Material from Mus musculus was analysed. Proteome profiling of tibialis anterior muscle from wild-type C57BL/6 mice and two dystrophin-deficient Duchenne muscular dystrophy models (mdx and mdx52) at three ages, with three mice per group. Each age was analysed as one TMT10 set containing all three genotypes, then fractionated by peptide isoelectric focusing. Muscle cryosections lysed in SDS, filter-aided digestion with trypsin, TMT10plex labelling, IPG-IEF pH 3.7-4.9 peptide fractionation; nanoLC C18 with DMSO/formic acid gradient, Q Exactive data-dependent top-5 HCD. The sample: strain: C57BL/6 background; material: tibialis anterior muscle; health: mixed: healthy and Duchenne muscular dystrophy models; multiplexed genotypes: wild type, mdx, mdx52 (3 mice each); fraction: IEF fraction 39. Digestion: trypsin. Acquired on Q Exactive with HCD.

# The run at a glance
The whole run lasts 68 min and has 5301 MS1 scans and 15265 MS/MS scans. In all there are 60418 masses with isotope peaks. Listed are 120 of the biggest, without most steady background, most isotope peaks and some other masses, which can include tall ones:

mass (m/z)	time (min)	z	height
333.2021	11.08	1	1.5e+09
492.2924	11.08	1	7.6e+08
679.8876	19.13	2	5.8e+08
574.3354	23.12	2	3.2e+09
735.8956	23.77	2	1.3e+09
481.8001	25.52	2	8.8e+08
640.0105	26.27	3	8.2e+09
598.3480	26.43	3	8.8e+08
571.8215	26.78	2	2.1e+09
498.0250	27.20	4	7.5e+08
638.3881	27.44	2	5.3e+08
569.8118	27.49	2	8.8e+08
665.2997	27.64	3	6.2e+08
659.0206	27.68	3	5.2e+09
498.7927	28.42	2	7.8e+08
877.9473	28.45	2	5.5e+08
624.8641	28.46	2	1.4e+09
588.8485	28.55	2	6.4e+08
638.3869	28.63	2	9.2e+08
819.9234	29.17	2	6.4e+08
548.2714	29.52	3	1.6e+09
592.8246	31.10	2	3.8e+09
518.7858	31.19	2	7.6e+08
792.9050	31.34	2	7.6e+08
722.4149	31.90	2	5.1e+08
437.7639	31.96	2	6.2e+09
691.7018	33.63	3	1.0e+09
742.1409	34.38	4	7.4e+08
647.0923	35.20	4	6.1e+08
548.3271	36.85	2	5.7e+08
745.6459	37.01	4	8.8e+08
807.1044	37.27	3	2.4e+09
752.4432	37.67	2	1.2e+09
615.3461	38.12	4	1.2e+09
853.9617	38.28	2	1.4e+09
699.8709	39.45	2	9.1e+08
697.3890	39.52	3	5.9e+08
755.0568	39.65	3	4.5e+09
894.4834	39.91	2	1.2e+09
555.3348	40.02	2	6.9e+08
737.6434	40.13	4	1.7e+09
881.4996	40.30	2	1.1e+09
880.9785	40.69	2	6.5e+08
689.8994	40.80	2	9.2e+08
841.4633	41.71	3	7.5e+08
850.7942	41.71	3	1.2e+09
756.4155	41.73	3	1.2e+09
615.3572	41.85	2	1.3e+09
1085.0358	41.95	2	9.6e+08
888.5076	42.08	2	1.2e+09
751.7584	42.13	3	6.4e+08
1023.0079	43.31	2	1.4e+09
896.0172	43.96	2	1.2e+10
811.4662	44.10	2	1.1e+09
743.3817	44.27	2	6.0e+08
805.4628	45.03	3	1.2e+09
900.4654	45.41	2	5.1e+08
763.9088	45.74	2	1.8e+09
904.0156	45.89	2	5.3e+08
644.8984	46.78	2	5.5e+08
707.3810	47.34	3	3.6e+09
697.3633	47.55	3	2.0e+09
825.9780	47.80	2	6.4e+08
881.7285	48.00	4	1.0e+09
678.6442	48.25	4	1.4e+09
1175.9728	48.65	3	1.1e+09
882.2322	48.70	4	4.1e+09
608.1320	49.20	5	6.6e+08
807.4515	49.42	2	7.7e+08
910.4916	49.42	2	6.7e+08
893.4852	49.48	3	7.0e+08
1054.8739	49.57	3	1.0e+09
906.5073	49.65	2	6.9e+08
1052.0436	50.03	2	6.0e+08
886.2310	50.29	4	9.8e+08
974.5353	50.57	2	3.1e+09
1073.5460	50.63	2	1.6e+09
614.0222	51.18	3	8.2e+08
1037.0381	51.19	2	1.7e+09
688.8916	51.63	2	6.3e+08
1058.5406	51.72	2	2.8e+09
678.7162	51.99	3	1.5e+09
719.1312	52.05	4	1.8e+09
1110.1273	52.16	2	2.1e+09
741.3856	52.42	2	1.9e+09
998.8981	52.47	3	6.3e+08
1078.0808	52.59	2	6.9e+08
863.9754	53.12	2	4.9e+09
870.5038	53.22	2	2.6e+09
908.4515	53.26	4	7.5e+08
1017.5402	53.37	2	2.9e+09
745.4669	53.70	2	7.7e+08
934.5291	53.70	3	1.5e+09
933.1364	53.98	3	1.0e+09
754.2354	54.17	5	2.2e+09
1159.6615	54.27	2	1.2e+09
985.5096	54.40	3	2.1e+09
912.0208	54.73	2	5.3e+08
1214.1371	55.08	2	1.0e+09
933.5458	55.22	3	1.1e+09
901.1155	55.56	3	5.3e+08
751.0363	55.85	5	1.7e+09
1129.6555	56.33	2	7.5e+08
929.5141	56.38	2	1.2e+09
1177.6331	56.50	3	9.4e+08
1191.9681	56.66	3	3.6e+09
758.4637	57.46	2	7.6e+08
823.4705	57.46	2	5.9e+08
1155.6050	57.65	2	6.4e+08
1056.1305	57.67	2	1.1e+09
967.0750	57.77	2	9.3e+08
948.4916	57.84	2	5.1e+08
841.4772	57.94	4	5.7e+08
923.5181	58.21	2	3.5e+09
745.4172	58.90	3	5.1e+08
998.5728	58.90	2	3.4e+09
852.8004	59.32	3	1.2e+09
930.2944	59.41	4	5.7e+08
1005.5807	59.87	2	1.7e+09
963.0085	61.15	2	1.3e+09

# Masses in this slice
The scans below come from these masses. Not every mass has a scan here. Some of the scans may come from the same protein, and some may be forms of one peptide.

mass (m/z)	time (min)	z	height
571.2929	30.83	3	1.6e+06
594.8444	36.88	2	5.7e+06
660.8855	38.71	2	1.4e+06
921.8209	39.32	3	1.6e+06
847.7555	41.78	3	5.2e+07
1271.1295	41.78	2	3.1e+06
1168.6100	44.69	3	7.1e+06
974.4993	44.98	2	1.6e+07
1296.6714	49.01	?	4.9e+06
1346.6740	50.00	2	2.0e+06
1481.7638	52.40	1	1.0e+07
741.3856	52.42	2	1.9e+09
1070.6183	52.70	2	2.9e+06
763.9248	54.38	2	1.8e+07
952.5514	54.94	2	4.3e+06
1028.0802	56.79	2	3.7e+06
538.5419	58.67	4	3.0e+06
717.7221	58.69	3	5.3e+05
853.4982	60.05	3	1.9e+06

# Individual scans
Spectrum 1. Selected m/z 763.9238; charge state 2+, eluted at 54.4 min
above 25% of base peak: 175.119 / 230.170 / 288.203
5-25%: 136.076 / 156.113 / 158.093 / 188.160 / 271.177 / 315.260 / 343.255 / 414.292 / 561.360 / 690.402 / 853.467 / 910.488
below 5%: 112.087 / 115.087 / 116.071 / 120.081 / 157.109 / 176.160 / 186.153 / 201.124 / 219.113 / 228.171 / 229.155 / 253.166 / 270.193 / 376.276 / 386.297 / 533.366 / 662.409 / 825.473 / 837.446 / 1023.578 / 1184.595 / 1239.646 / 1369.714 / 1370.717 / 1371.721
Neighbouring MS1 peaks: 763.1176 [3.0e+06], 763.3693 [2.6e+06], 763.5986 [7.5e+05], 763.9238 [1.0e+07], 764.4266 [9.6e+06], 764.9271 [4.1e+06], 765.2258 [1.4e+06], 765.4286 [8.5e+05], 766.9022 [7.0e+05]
ID: (tmt)-IAFQ(deam)YGITDLR (0.99)
Protein: Myosin-binding protein C, fast-type (Mybpc2, Q5XKE0)
Assigned peaks:
  288.203 y2
  230.170 whole tag
  175.119 y1
  343.255 b1
  690.402 b4
  315.260 a1
  414.292 b2
  910.488 b6
  271.177 y2-NH3
  561.360 b3
  158.093 y1-NH3
  853.467 b5
  136.076 immonium Y
  837.446 y7
  1239.646 b9
  662.409 a4
  1184.595 y10
  533.366 a3
  112.087 immonium R-NH3
  120.081 immonium F
  270.193 y2-H2O
  1023.578 b7
  825.473 a5
  157.109 y1-H2O
  386.297 a2
  219.113 internal-AF

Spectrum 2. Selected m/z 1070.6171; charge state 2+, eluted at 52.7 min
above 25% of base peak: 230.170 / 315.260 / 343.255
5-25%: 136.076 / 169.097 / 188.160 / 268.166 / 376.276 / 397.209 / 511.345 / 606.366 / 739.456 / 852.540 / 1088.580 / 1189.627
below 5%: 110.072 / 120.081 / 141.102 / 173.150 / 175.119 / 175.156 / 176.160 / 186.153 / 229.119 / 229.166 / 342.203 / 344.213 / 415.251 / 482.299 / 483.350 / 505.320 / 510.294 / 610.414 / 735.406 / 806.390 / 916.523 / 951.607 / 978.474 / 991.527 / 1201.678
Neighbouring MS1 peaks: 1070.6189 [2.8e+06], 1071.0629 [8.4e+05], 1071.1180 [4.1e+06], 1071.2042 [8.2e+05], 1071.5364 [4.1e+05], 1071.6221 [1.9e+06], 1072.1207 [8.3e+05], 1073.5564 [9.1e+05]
ID: (tmt)-IPAVELVTPGAQETEK(tmt) (0.99)
Protein: Periaxin (Prx, O55103)
Assigned peaks:
  230.170 whole tag
  343.255 b1
  315.260 a1
  376.276 y1
  1088.580 y8
  169.097 internal-PA
  739.456 b5
  397.209 internal-PAVE
  606.366 y3
  268.166 internal-PAV
  511.345 b3
  852.540 b6
  1189.627 y9
  510.294 internal-PAVEL
  505.320 y2
  951.607 b7
  141.102 internal-PA-CO
  610.414 b4
  735.406 y4
  342.203 internal-VEL
  991.527 y7
  229.119 internal-VE
  483.350 a3

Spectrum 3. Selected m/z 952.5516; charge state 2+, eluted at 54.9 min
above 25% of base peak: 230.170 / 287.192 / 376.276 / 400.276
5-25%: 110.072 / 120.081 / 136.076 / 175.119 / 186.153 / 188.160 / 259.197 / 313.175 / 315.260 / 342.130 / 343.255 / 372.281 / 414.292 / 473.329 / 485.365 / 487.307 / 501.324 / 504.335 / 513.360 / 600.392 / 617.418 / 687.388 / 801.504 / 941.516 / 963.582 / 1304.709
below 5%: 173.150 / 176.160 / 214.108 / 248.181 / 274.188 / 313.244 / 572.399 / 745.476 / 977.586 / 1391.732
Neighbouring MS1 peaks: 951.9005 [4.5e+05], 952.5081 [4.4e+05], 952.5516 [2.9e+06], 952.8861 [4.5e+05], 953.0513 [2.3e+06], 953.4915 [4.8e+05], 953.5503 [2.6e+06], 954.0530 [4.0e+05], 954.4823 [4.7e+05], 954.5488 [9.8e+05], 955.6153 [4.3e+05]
ID: (tmt)-GLISPEDFAQLQK(tmt) (0.99)
Protein: Diacylglycerol kinase alpha (Dgka, O88673)
Assigned peaks:
  230.170 whole tag
  400.276 b2
  376.276 y1
  287.192 b1
  372.281 a2
  513.360 b3
  600.392 b4
  120.081 immonium F
  941.516 b7
  504.335 y2
  617.418 y3
  485.365 a3
  487.307 y2-NH3
  259.197 a1
  1304.709 y9
  963.582 y6
  342.130 internal-PED
  572.399 a4
  1391.732 y10
  745.476 y4

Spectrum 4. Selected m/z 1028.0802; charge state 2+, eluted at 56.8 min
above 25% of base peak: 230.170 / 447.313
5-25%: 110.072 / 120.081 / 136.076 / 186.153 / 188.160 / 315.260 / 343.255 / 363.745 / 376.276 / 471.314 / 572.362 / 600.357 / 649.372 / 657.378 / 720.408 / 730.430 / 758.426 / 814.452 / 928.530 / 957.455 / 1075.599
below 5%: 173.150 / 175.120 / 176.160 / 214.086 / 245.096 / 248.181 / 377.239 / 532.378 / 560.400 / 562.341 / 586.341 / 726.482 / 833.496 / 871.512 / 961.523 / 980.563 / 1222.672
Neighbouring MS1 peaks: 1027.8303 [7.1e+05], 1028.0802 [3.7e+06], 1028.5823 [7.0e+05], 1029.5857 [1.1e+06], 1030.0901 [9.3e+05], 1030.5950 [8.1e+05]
ID: (tmt)-IQEGTLGFFIASDAK(tmt) (0.99)
Protein: Calcium-activated potassium channel subunit alpha-1 (Kcnma1, Q08460)
Assigned peaks:
  230.170 whole tag
  447.313 y2
  120.081 immonium F
  343.255 b1
  376.276 y1
  315.260 a1
  471.314 b2
  600.357 b3
  649.372 y4
  928.530 b7
  758.426 b5
  720.408 y5
  1075.599 b8
  730.430 a5
  657.378 b4
  572.362 a3
  871.512 b6
  562.341 y3
  833.496 y6
  980.563 y7
  1222.672 b9

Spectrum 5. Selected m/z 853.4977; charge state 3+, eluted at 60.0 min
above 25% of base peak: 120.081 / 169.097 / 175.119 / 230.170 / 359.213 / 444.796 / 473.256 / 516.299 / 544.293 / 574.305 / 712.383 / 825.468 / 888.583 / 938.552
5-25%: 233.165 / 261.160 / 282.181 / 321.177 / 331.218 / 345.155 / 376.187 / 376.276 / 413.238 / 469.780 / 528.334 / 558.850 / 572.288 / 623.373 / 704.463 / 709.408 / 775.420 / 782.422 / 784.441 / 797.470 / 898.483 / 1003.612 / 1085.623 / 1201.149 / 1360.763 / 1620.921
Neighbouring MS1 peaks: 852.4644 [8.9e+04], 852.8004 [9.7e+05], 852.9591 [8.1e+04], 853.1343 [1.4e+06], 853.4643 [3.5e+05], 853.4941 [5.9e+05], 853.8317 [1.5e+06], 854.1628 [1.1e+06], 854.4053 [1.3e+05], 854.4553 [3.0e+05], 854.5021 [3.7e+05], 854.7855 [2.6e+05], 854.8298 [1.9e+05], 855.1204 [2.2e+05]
ID: (tmt)-ENAPAIIFIDEIDAIATK(tmt)R (0.90)
Protein: 26S proteasome regulatory subunit 6B (Psmc4, P54775)
Assigned peaks:
  825.468 b6
  230.170 whole tag
  712.383 b5
  444.796 y6²⁺
  120.081 immonium F
  544.293 b3
  473.256 b2
  938.552 b7
  175.119 y1
  516.299 a3
  888.583 y6
  359.213 b1
  169.097 internal-AP
  623.373 y9²⁺
  282.181 internal-PAI
  331.218 a1
  1003.612 y7
  704.463 y4
  233.165 internal-IF-CO
  413.238 internal-IDAI
  1360.763 y10
  261.160 internal-IF
  1085.623 b8
  376.187 internal-FID
  1620.921 y12
  558.850 y8²⁺
  797.470 a6

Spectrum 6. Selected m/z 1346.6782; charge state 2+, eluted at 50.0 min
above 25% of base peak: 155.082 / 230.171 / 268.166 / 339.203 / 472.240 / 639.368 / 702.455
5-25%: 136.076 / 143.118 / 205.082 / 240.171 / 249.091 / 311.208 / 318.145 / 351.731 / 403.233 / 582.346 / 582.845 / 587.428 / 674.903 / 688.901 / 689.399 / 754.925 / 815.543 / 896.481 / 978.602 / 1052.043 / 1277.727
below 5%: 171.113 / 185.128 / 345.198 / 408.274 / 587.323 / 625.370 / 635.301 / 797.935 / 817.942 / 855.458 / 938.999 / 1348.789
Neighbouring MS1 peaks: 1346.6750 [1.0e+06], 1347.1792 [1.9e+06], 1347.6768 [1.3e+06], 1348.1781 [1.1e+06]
ID: (tmt)-K(tmt)DLYANNVMSGGTTM(ox)YPGIAD (0.85)
Protein: Actin, alpha skeletal muscle (Acta1, P68134)
Assigned peaks:
  268.166 internal-PGI
  472.240 y5
  702.455 b2
  230.171 whole tag
  339.203 internal-PGIA
  587.428 b1
  1277.727 b7
  978.602 b4
  318.145 internal-YPG
  136.076 immonium Y
  205.082 y2
  815.543 b3
  896.481 b13-H2O²⁺
  797.935 b10²⁺
  635.301 y6

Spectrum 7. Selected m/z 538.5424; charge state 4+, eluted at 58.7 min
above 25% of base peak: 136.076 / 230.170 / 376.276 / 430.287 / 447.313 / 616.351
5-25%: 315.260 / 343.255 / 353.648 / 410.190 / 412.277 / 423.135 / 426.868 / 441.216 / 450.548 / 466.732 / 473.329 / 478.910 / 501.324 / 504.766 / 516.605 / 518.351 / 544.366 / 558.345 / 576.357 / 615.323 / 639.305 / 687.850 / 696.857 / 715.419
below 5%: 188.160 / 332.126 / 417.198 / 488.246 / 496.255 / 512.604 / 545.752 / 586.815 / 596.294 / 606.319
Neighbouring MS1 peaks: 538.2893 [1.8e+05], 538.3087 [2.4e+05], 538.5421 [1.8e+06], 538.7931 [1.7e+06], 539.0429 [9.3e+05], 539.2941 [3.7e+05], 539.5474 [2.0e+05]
ID: (tmt)-LSADVYTFNALIEAK(tmt) with a calcium ion in place of two protons (+37.947 Da); the site is not settled (0.90)
Protein: Small ribosomal subunit protein mS39 (Ptcd3, Q14C51)
Assigned peaks:
  616.351 b4
  230.170 whole tag
  136.076 immonium Y
  447.313 y2
  376.276 y1
  430.287 b2
  343.255 b1
  501.324 b3
  504.766 y7-NH3²⁺
  412.277 b2-H2O
  715.419 b5
  315.260 a1
  473.329 a3
  586.815 y8²⁺
  596.294 y3-H2O

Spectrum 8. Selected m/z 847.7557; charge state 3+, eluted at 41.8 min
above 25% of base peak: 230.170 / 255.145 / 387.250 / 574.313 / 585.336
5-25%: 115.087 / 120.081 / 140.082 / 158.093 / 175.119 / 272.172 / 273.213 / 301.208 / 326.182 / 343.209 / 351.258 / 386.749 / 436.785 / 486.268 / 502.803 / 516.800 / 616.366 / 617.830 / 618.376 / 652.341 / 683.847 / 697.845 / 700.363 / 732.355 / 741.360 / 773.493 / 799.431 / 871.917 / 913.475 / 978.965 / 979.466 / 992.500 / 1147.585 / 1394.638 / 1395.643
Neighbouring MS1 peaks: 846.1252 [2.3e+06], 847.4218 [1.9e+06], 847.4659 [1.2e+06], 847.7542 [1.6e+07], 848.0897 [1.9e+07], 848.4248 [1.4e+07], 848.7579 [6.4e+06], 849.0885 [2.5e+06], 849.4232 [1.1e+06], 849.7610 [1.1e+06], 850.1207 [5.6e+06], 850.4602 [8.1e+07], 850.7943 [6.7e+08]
ID: (tmt)-AK(tmt)DVC(cam)DSC(cam)SFNVDVE(me)APR (0.90)
Protein: Myosin-binding protein C, fast-type (Mybpc2, Q5XKE0)
Assigned peaks:
  387.250 b3²⁺
  585.336 y5
  574.313 b6²⁺
  230.170 whole tag
  255.145 y2-NH3
  272.172 y2
  700.363 y6
  175.119 y1
  773.493 b3
  913.475 y8
  617.830 b7²⁺
  732.355 b9-H2O²⁺
  979.466 b13²⁺ iso1
  120.081 immonium F
  516.800 b5²⁺
  486.268 y4
  436.785 b4²⁺
  871.917 b11²⁺
  697.845 b8²⁺
  301.208 b1
  326.182 y3-NH3
  741.360 b9²⁺
  343.209 y3
  1395.643 y12 iso1
  1394.638 y12
  1147.585 y10
  799.431 y7
  978.965 b13²⁺
  158.093 y1-NH3
  273.213 a1

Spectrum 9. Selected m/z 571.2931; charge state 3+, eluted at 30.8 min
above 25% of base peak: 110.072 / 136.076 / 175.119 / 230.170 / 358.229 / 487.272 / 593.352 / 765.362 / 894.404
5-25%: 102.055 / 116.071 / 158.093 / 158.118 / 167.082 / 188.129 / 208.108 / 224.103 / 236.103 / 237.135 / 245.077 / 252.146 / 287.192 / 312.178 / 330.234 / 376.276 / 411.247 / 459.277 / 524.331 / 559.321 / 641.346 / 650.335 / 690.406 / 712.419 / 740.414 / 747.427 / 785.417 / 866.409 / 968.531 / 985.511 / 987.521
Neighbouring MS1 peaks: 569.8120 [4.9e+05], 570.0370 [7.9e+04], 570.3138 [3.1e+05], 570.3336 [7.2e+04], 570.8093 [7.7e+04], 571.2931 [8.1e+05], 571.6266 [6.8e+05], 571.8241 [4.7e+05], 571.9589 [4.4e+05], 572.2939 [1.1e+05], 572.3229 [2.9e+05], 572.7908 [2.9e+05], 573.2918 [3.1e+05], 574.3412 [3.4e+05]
ID: (tmt)-QEYDEAGPS(-h2o)IVHR (0.90)
Protein: Actin, alpha skeletal muscle (Acta1, P68134) (or a close relative)
Assigned peaks:
  175.119 y1
  593.352 y5
  487.272 b2
  765.362 b4
  110.072 immonium H
  230.170 whole tag
  358.229 b1
  136.076 immonium Y
  894.404 b5
  411.247 y3
  102.055 immonium E
  330.234 a1
  650.335 b3
  167.082 internal-PS(-h2o)
  690.406 y6
  158.093 y1-NH3
  524.331 y4
  224.103 internal-GPS(-h2o)
  245.077 internal-DE
  747.427 y7
  237.135 internal-VH
  312.178 y2
  459.277 a2
  866.409 a5

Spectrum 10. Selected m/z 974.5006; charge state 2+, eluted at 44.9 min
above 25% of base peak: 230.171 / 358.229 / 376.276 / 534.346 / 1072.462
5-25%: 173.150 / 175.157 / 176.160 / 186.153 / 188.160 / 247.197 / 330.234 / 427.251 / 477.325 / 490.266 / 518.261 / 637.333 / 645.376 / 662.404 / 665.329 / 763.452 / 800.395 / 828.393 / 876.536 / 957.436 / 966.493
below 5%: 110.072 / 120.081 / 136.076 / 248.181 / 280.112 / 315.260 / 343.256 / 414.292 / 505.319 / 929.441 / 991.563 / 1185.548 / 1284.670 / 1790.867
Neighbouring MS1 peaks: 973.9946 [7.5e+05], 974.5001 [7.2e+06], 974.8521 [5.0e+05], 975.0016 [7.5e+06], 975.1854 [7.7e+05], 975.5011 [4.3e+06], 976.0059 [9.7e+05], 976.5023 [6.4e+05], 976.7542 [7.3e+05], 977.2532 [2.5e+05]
ID: (tmt)-QC(cam)FYEDITQGTK(tmt) (0.99)
Protein: Transmembrane emp24 domain-containing protein 7 (Tmed7, D3YZZ5)
Assigned peaks:
  230.171 whole tag
  358.229 b1
  376.276 y1
  534.346 y3
  1072.462 b6
  518.261 b2
  330.234 a1
  665.329 b3
  876.536 y6
  763.452 y5
  490.266 a2
  637.333 a3
  477.325 y2
  662.404 y4
  828.393 b4
  957.436 b5
  645.376 y4-NH3
  800.395 a4
  120.081 immonium F
  1185.548 b7
  991.563 y7
  136.076 immonium Y
  929.441 a5

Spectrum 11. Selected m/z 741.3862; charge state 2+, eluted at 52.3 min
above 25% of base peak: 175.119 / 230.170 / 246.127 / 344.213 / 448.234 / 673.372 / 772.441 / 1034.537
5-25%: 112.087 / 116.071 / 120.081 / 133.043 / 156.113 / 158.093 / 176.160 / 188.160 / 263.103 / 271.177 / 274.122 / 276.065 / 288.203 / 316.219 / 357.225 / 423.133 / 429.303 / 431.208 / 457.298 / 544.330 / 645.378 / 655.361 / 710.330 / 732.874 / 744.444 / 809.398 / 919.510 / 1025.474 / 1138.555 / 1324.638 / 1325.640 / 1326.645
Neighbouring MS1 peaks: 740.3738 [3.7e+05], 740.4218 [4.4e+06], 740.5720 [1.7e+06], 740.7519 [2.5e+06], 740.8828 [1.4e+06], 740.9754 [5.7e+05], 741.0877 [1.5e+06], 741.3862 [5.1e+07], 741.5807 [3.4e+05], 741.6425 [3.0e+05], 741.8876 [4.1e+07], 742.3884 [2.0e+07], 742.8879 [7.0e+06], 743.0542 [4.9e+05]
ID: (tmt)-NLSEVFDC(cam)IR (0.99)
Protein: Kelch-like protein 41 (Klhl41, A2AUC9)
Assigned peaks:
  448.234 y3
  344.213 b1
  230.170 whole tag
  175.119 y1
  673.372 b4
  772.441 b5
  246.127 internal-C(cam)I-CO
  1034.537 b7
  457.298 b2
  120.081 immonium F
  544.330 b3
  429.303 a2
  316.219 a1
  809.398 y6
  158.093 y1-NH3
  133.043 immonium C(cam)
  1025.474 y8
  431.208 y3-NH3
  645.378 a4
  919.510 b6
  732.874 precursor-NH3²⁺
  1138.555 y9
  288.203 y2
  263.103 internal-FD
  271.177 y2-NH3
  710.330 y5
  274.122 internal-C(cam)I
  112.087 immonium R-NH3
  423.133 internal-FDC(cam)
  276.065 internal-DC(cam)
  655.361 b4-H2O
  744.444 a5

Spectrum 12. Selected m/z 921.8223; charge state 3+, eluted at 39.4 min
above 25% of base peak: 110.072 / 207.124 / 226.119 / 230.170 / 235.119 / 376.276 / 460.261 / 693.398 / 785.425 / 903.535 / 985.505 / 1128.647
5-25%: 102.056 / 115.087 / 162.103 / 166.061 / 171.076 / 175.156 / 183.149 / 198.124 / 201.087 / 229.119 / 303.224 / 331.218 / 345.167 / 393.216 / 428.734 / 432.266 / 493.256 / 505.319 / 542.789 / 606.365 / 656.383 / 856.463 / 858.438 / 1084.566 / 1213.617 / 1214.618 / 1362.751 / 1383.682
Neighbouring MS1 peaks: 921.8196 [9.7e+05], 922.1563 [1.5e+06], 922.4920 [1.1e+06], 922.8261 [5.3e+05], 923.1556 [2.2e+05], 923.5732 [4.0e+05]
ID: (tmt)-TEPVEAEVESTPHPQPLSTEK(tmt) (0.99)
Protein: Band 4.1-like protein 3 (Epb41l3, Q9WV92)
Assigned peaks:
  903.535 y6
  230.170 whole tag
  460.261 b2
  985.505 b7
  235.119 internal-PH
  1128.647 y8
  785.425 b5
  376.276 y1
  207.124 internal-PH-CO
  110.072 immonium H
  693.398 y4
  226.119 internal-PQ
  331.218 b1
  856.463 b6
  656.383 b4
  606.365 y3
  1084.566 b8
  505.319 y2
  432.266 a2
  201.087 internal-EA
  1383.682 b11-H2O
  1214.618 b9 iso1
  229.119 internal-VE
  1213.617 b9
  1362.751 y10
  102.056 immonium E
  198.124 internal-PQ-CO
  303.224 a1

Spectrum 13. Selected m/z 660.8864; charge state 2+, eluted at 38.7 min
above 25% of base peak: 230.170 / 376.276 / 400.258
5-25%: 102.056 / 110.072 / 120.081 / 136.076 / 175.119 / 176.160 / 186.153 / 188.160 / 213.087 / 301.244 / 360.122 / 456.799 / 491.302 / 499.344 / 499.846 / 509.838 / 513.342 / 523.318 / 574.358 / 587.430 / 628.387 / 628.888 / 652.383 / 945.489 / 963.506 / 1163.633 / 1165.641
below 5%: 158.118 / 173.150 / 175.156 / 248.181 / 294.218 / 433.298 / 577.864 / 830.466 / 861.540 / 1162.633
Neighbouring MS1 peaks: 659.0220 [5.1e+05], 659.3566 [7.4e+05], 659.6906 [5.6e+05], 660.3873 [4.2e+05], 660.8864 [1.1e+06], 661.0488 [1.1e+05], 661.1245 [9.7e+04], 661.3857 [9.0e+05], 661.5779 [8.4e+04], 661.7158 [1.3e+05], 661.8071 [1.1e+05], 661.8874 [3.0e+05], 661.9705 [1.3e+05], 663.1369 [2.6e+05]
ID: (ac)-MEGLK(tmt)DK(tmt) (0.99)
Protein: Vacuolar protein sorting-associated protein 37C (Vps37c, Q8R105)
Assigned peaks:
  230.170 whole tag
  376.276 y1
  509.838 y5²⁺
  945.489 b6
  491.302 y2
  360.122 b3
  102.056 immonium E
  574.358 y6²⁺
  830.466 b5

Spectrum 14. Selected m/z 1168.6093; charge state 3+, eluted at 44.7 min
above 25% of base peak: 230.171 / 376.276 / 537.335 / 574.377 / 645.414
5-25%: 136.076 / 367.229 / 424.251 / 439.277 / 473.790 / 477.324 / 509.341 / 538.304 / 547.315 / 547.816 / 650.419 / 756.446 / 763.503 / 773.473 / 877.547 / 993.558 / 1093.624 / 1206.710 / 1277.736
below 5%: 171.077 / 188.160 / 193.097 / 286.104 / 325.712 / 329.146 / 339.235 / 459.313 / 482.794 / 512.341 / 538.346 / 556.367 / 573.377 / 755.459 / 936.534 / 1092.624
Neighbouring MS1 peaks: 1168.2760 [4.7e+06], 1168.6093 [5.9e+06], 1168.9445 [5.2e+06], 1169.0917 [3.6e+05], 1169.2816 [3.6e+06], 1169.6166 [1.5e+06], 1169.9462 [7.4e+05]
ID: (tmt)-HGIILNSEIATNGETSDTVNDVGYQAPTK(tmt) at M+1 (0.85) or (tmt)-HGIILNSEIATN(deam)GETSDTVNDVGYQAPTK(tmt) (0.10)
Deamidation and a 13C precursor both add about 1 Da.
Protein: Isoform 2 of Leucine-rich repeat flightless-interacting protein 1 (Lrrfip1, Q3UZ39-2) (or a close relative)
Assigned peaks for the leading candidate:
  574.377 y3
  645.414 y4
  376.276 y1
  230.171 whole tag
  537.335 b3
  650.419 b4
  993.558 y7
  1093.624 b8
  424.251 b2
  877.547 b6
  763.503 b5
  477.324 y2
  509.341 a3
  538.304 b8-H2O²⁺
  367.229 b1
  773.473 y5
  756.446 y5-NH3
  1206.710 b9
  547.816 b8²⁺ iso1
  547.315 b8²⁺
  439.277 b6²⁺
  136.076 immonium Y
  473.790 b7-H2O²⁺
  1277.736 b10
  936.534 y6
  325.712 b4²⁺
  329.146 internal-VND
  556.367 y3-H2O
  482.794 b7²⁺
  459.313 y2-H2O
  339.235 a1
  1092.624 y8
  755.459 y5-H2O

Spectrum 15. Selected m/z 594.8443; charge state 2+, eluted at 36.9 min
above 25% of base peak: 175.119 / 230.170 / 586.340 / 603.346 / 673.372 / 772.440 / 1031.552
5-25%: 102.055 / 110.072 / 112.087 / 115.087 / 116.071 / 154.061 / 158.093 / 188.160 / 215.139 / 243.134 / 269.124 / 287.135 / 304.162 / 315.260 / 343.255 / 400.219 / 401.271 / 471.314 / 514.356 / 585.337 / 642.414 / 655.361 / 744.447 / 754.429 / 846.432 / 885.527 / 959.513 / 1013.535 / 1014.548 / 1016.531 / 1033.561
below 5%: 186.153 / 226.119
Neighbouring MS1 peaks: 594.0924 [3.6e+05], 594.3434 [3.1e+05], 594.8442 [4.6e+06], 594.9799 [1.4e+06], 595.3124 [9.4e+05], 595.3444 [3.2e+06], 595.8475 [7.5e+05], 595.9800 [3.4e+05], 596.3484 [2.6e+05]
ID: (tmt)-LQDSVLER (0.99)
Protein: Golgi phosphoprotein 3-like (Golph3l, Q8R088)
Assigned peaks:
  175.119 y1
  230.170 whole tag
  586.340 b3
  603.346 y5
  673.372 b4
  772.440 b5
  343.255 b1
  315.260 a1
  158.093 y1-NH3
  744.447 a5
  471.314 b2
  304.162 y2
  885.527 b6
  655.361 b4-H2O
  400.219 y3-NH3
  243.134 internal-LE
  287.135 y2-NH3
  112.087 immonium R-NH3
  846.432 y7
  754.429 b5-H2O
  215.139 internal-LE-CO
  585.337 y5-H2O
  102.055 immonium E

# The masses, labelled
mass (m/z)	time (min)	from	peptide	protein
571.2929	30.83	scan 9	(tmt)-QEYDEAGPS(-h2o)IVHR	Acta1 (or a close relative)
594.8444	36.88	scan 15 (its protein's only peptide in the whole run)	(tmt)-LQDSVLER	Golph3l (rests on one peptide)
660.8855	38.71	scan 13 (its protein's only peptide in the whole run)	(ac)-MEGLK(tmt)DK(tmt)	Vps37c (rests on one peptide)
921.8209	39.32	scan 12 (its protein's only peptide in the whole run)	(tmt)-TEPVEAEVESTPHPQPLSTEK(tmt)	Epb41l3 (rests on one peptide)
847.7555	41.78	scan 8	(tmt)-AK(tmt)DVC(cam)DSC(cam)SFNVDVE(me)APR	Mybpc2
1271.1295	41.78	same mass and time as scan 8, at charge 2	(tmt)-AK(tmt)DVC(cam)DSC(cam)SFNVDVE(me)APR	Mybpc2
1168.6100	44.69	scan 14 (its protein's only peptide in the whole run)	(tmt)-HGIILNSEIATNGETSDTVNDVGYQAPTK(tmt) at M+1	Lrrfip1 (or a close relative) (rests on one peptide)
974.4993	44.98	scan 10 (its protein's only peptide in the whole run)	(tmt)-QC(cam)FYEDITQGTK(tmt)	Tmed7 (rests on one peptide)
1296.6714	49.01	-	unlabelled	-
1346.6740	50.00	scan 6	(tmt)-K(tmt)DLYANNVMSGGTTM(ox)YPGIAD	Acta1
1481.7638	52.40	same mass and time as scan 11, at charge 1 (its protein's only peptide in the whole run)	(tmt)-NLSEVFDC(cam)IR	Klhl41 (rests on one peptide)
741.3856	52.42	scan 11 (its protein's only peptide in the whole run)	(tmt)-NLSEVFDC(cam)IR	Klhl41 (rests on one peptide)
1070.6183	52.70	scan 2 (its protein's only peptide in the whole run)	(tmt)-IPAVELVTPGAQETEK(tmt)	Prx (rests on one peptide)
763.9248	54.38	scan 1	(tmt)-IAFQ(deam)YGITDLR	Mybpc2
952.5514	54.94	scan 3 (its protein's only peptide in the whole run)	(tmt)-GLISPEDFAQLQK(tmt)	Dgka (rests on one peptide)
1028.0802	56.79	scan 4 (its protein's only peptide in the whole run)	(tmt)-IQEGTLGFFIASDAK(tmt)	Kcnma1 (rests on one peptide)
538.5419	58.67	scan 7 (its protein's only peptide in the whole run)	(tmt)-LSADVYTFNALIEAK(tmt) and a calcium ion in place of two protons (+37.947 Da), position not fixed by the fragments	Ptcd3 (rests on one peptide)
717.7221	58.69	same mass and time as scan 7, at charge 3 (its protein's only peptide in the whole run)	(tmt)-LSADVYTFNALIEAK(tmt), carrying a calcium ion in place of two protons (+37.947 Da) at an undetermined site	Ptcd3 (rests on one peptide)
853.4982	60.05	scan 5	(tmt)-ENAPAIIFIDEIDAIATK(tmt)R	Psmc4

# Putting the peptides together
- Scans 1 and 8: 2 peptides of Myosin-binding protein C, fast-type (Mybpc2, Q5XKE0). These scans cover residues 136-153 and 224-234 of its 1136 residues.
- Scans 6 and 9: 2 peptides of Actin, alpha skeletal muscle (Acta1, P68134). These scans cover residues 293-313 and 362-374 of its 377 residues. 1 of the peptides could also come from a close relative.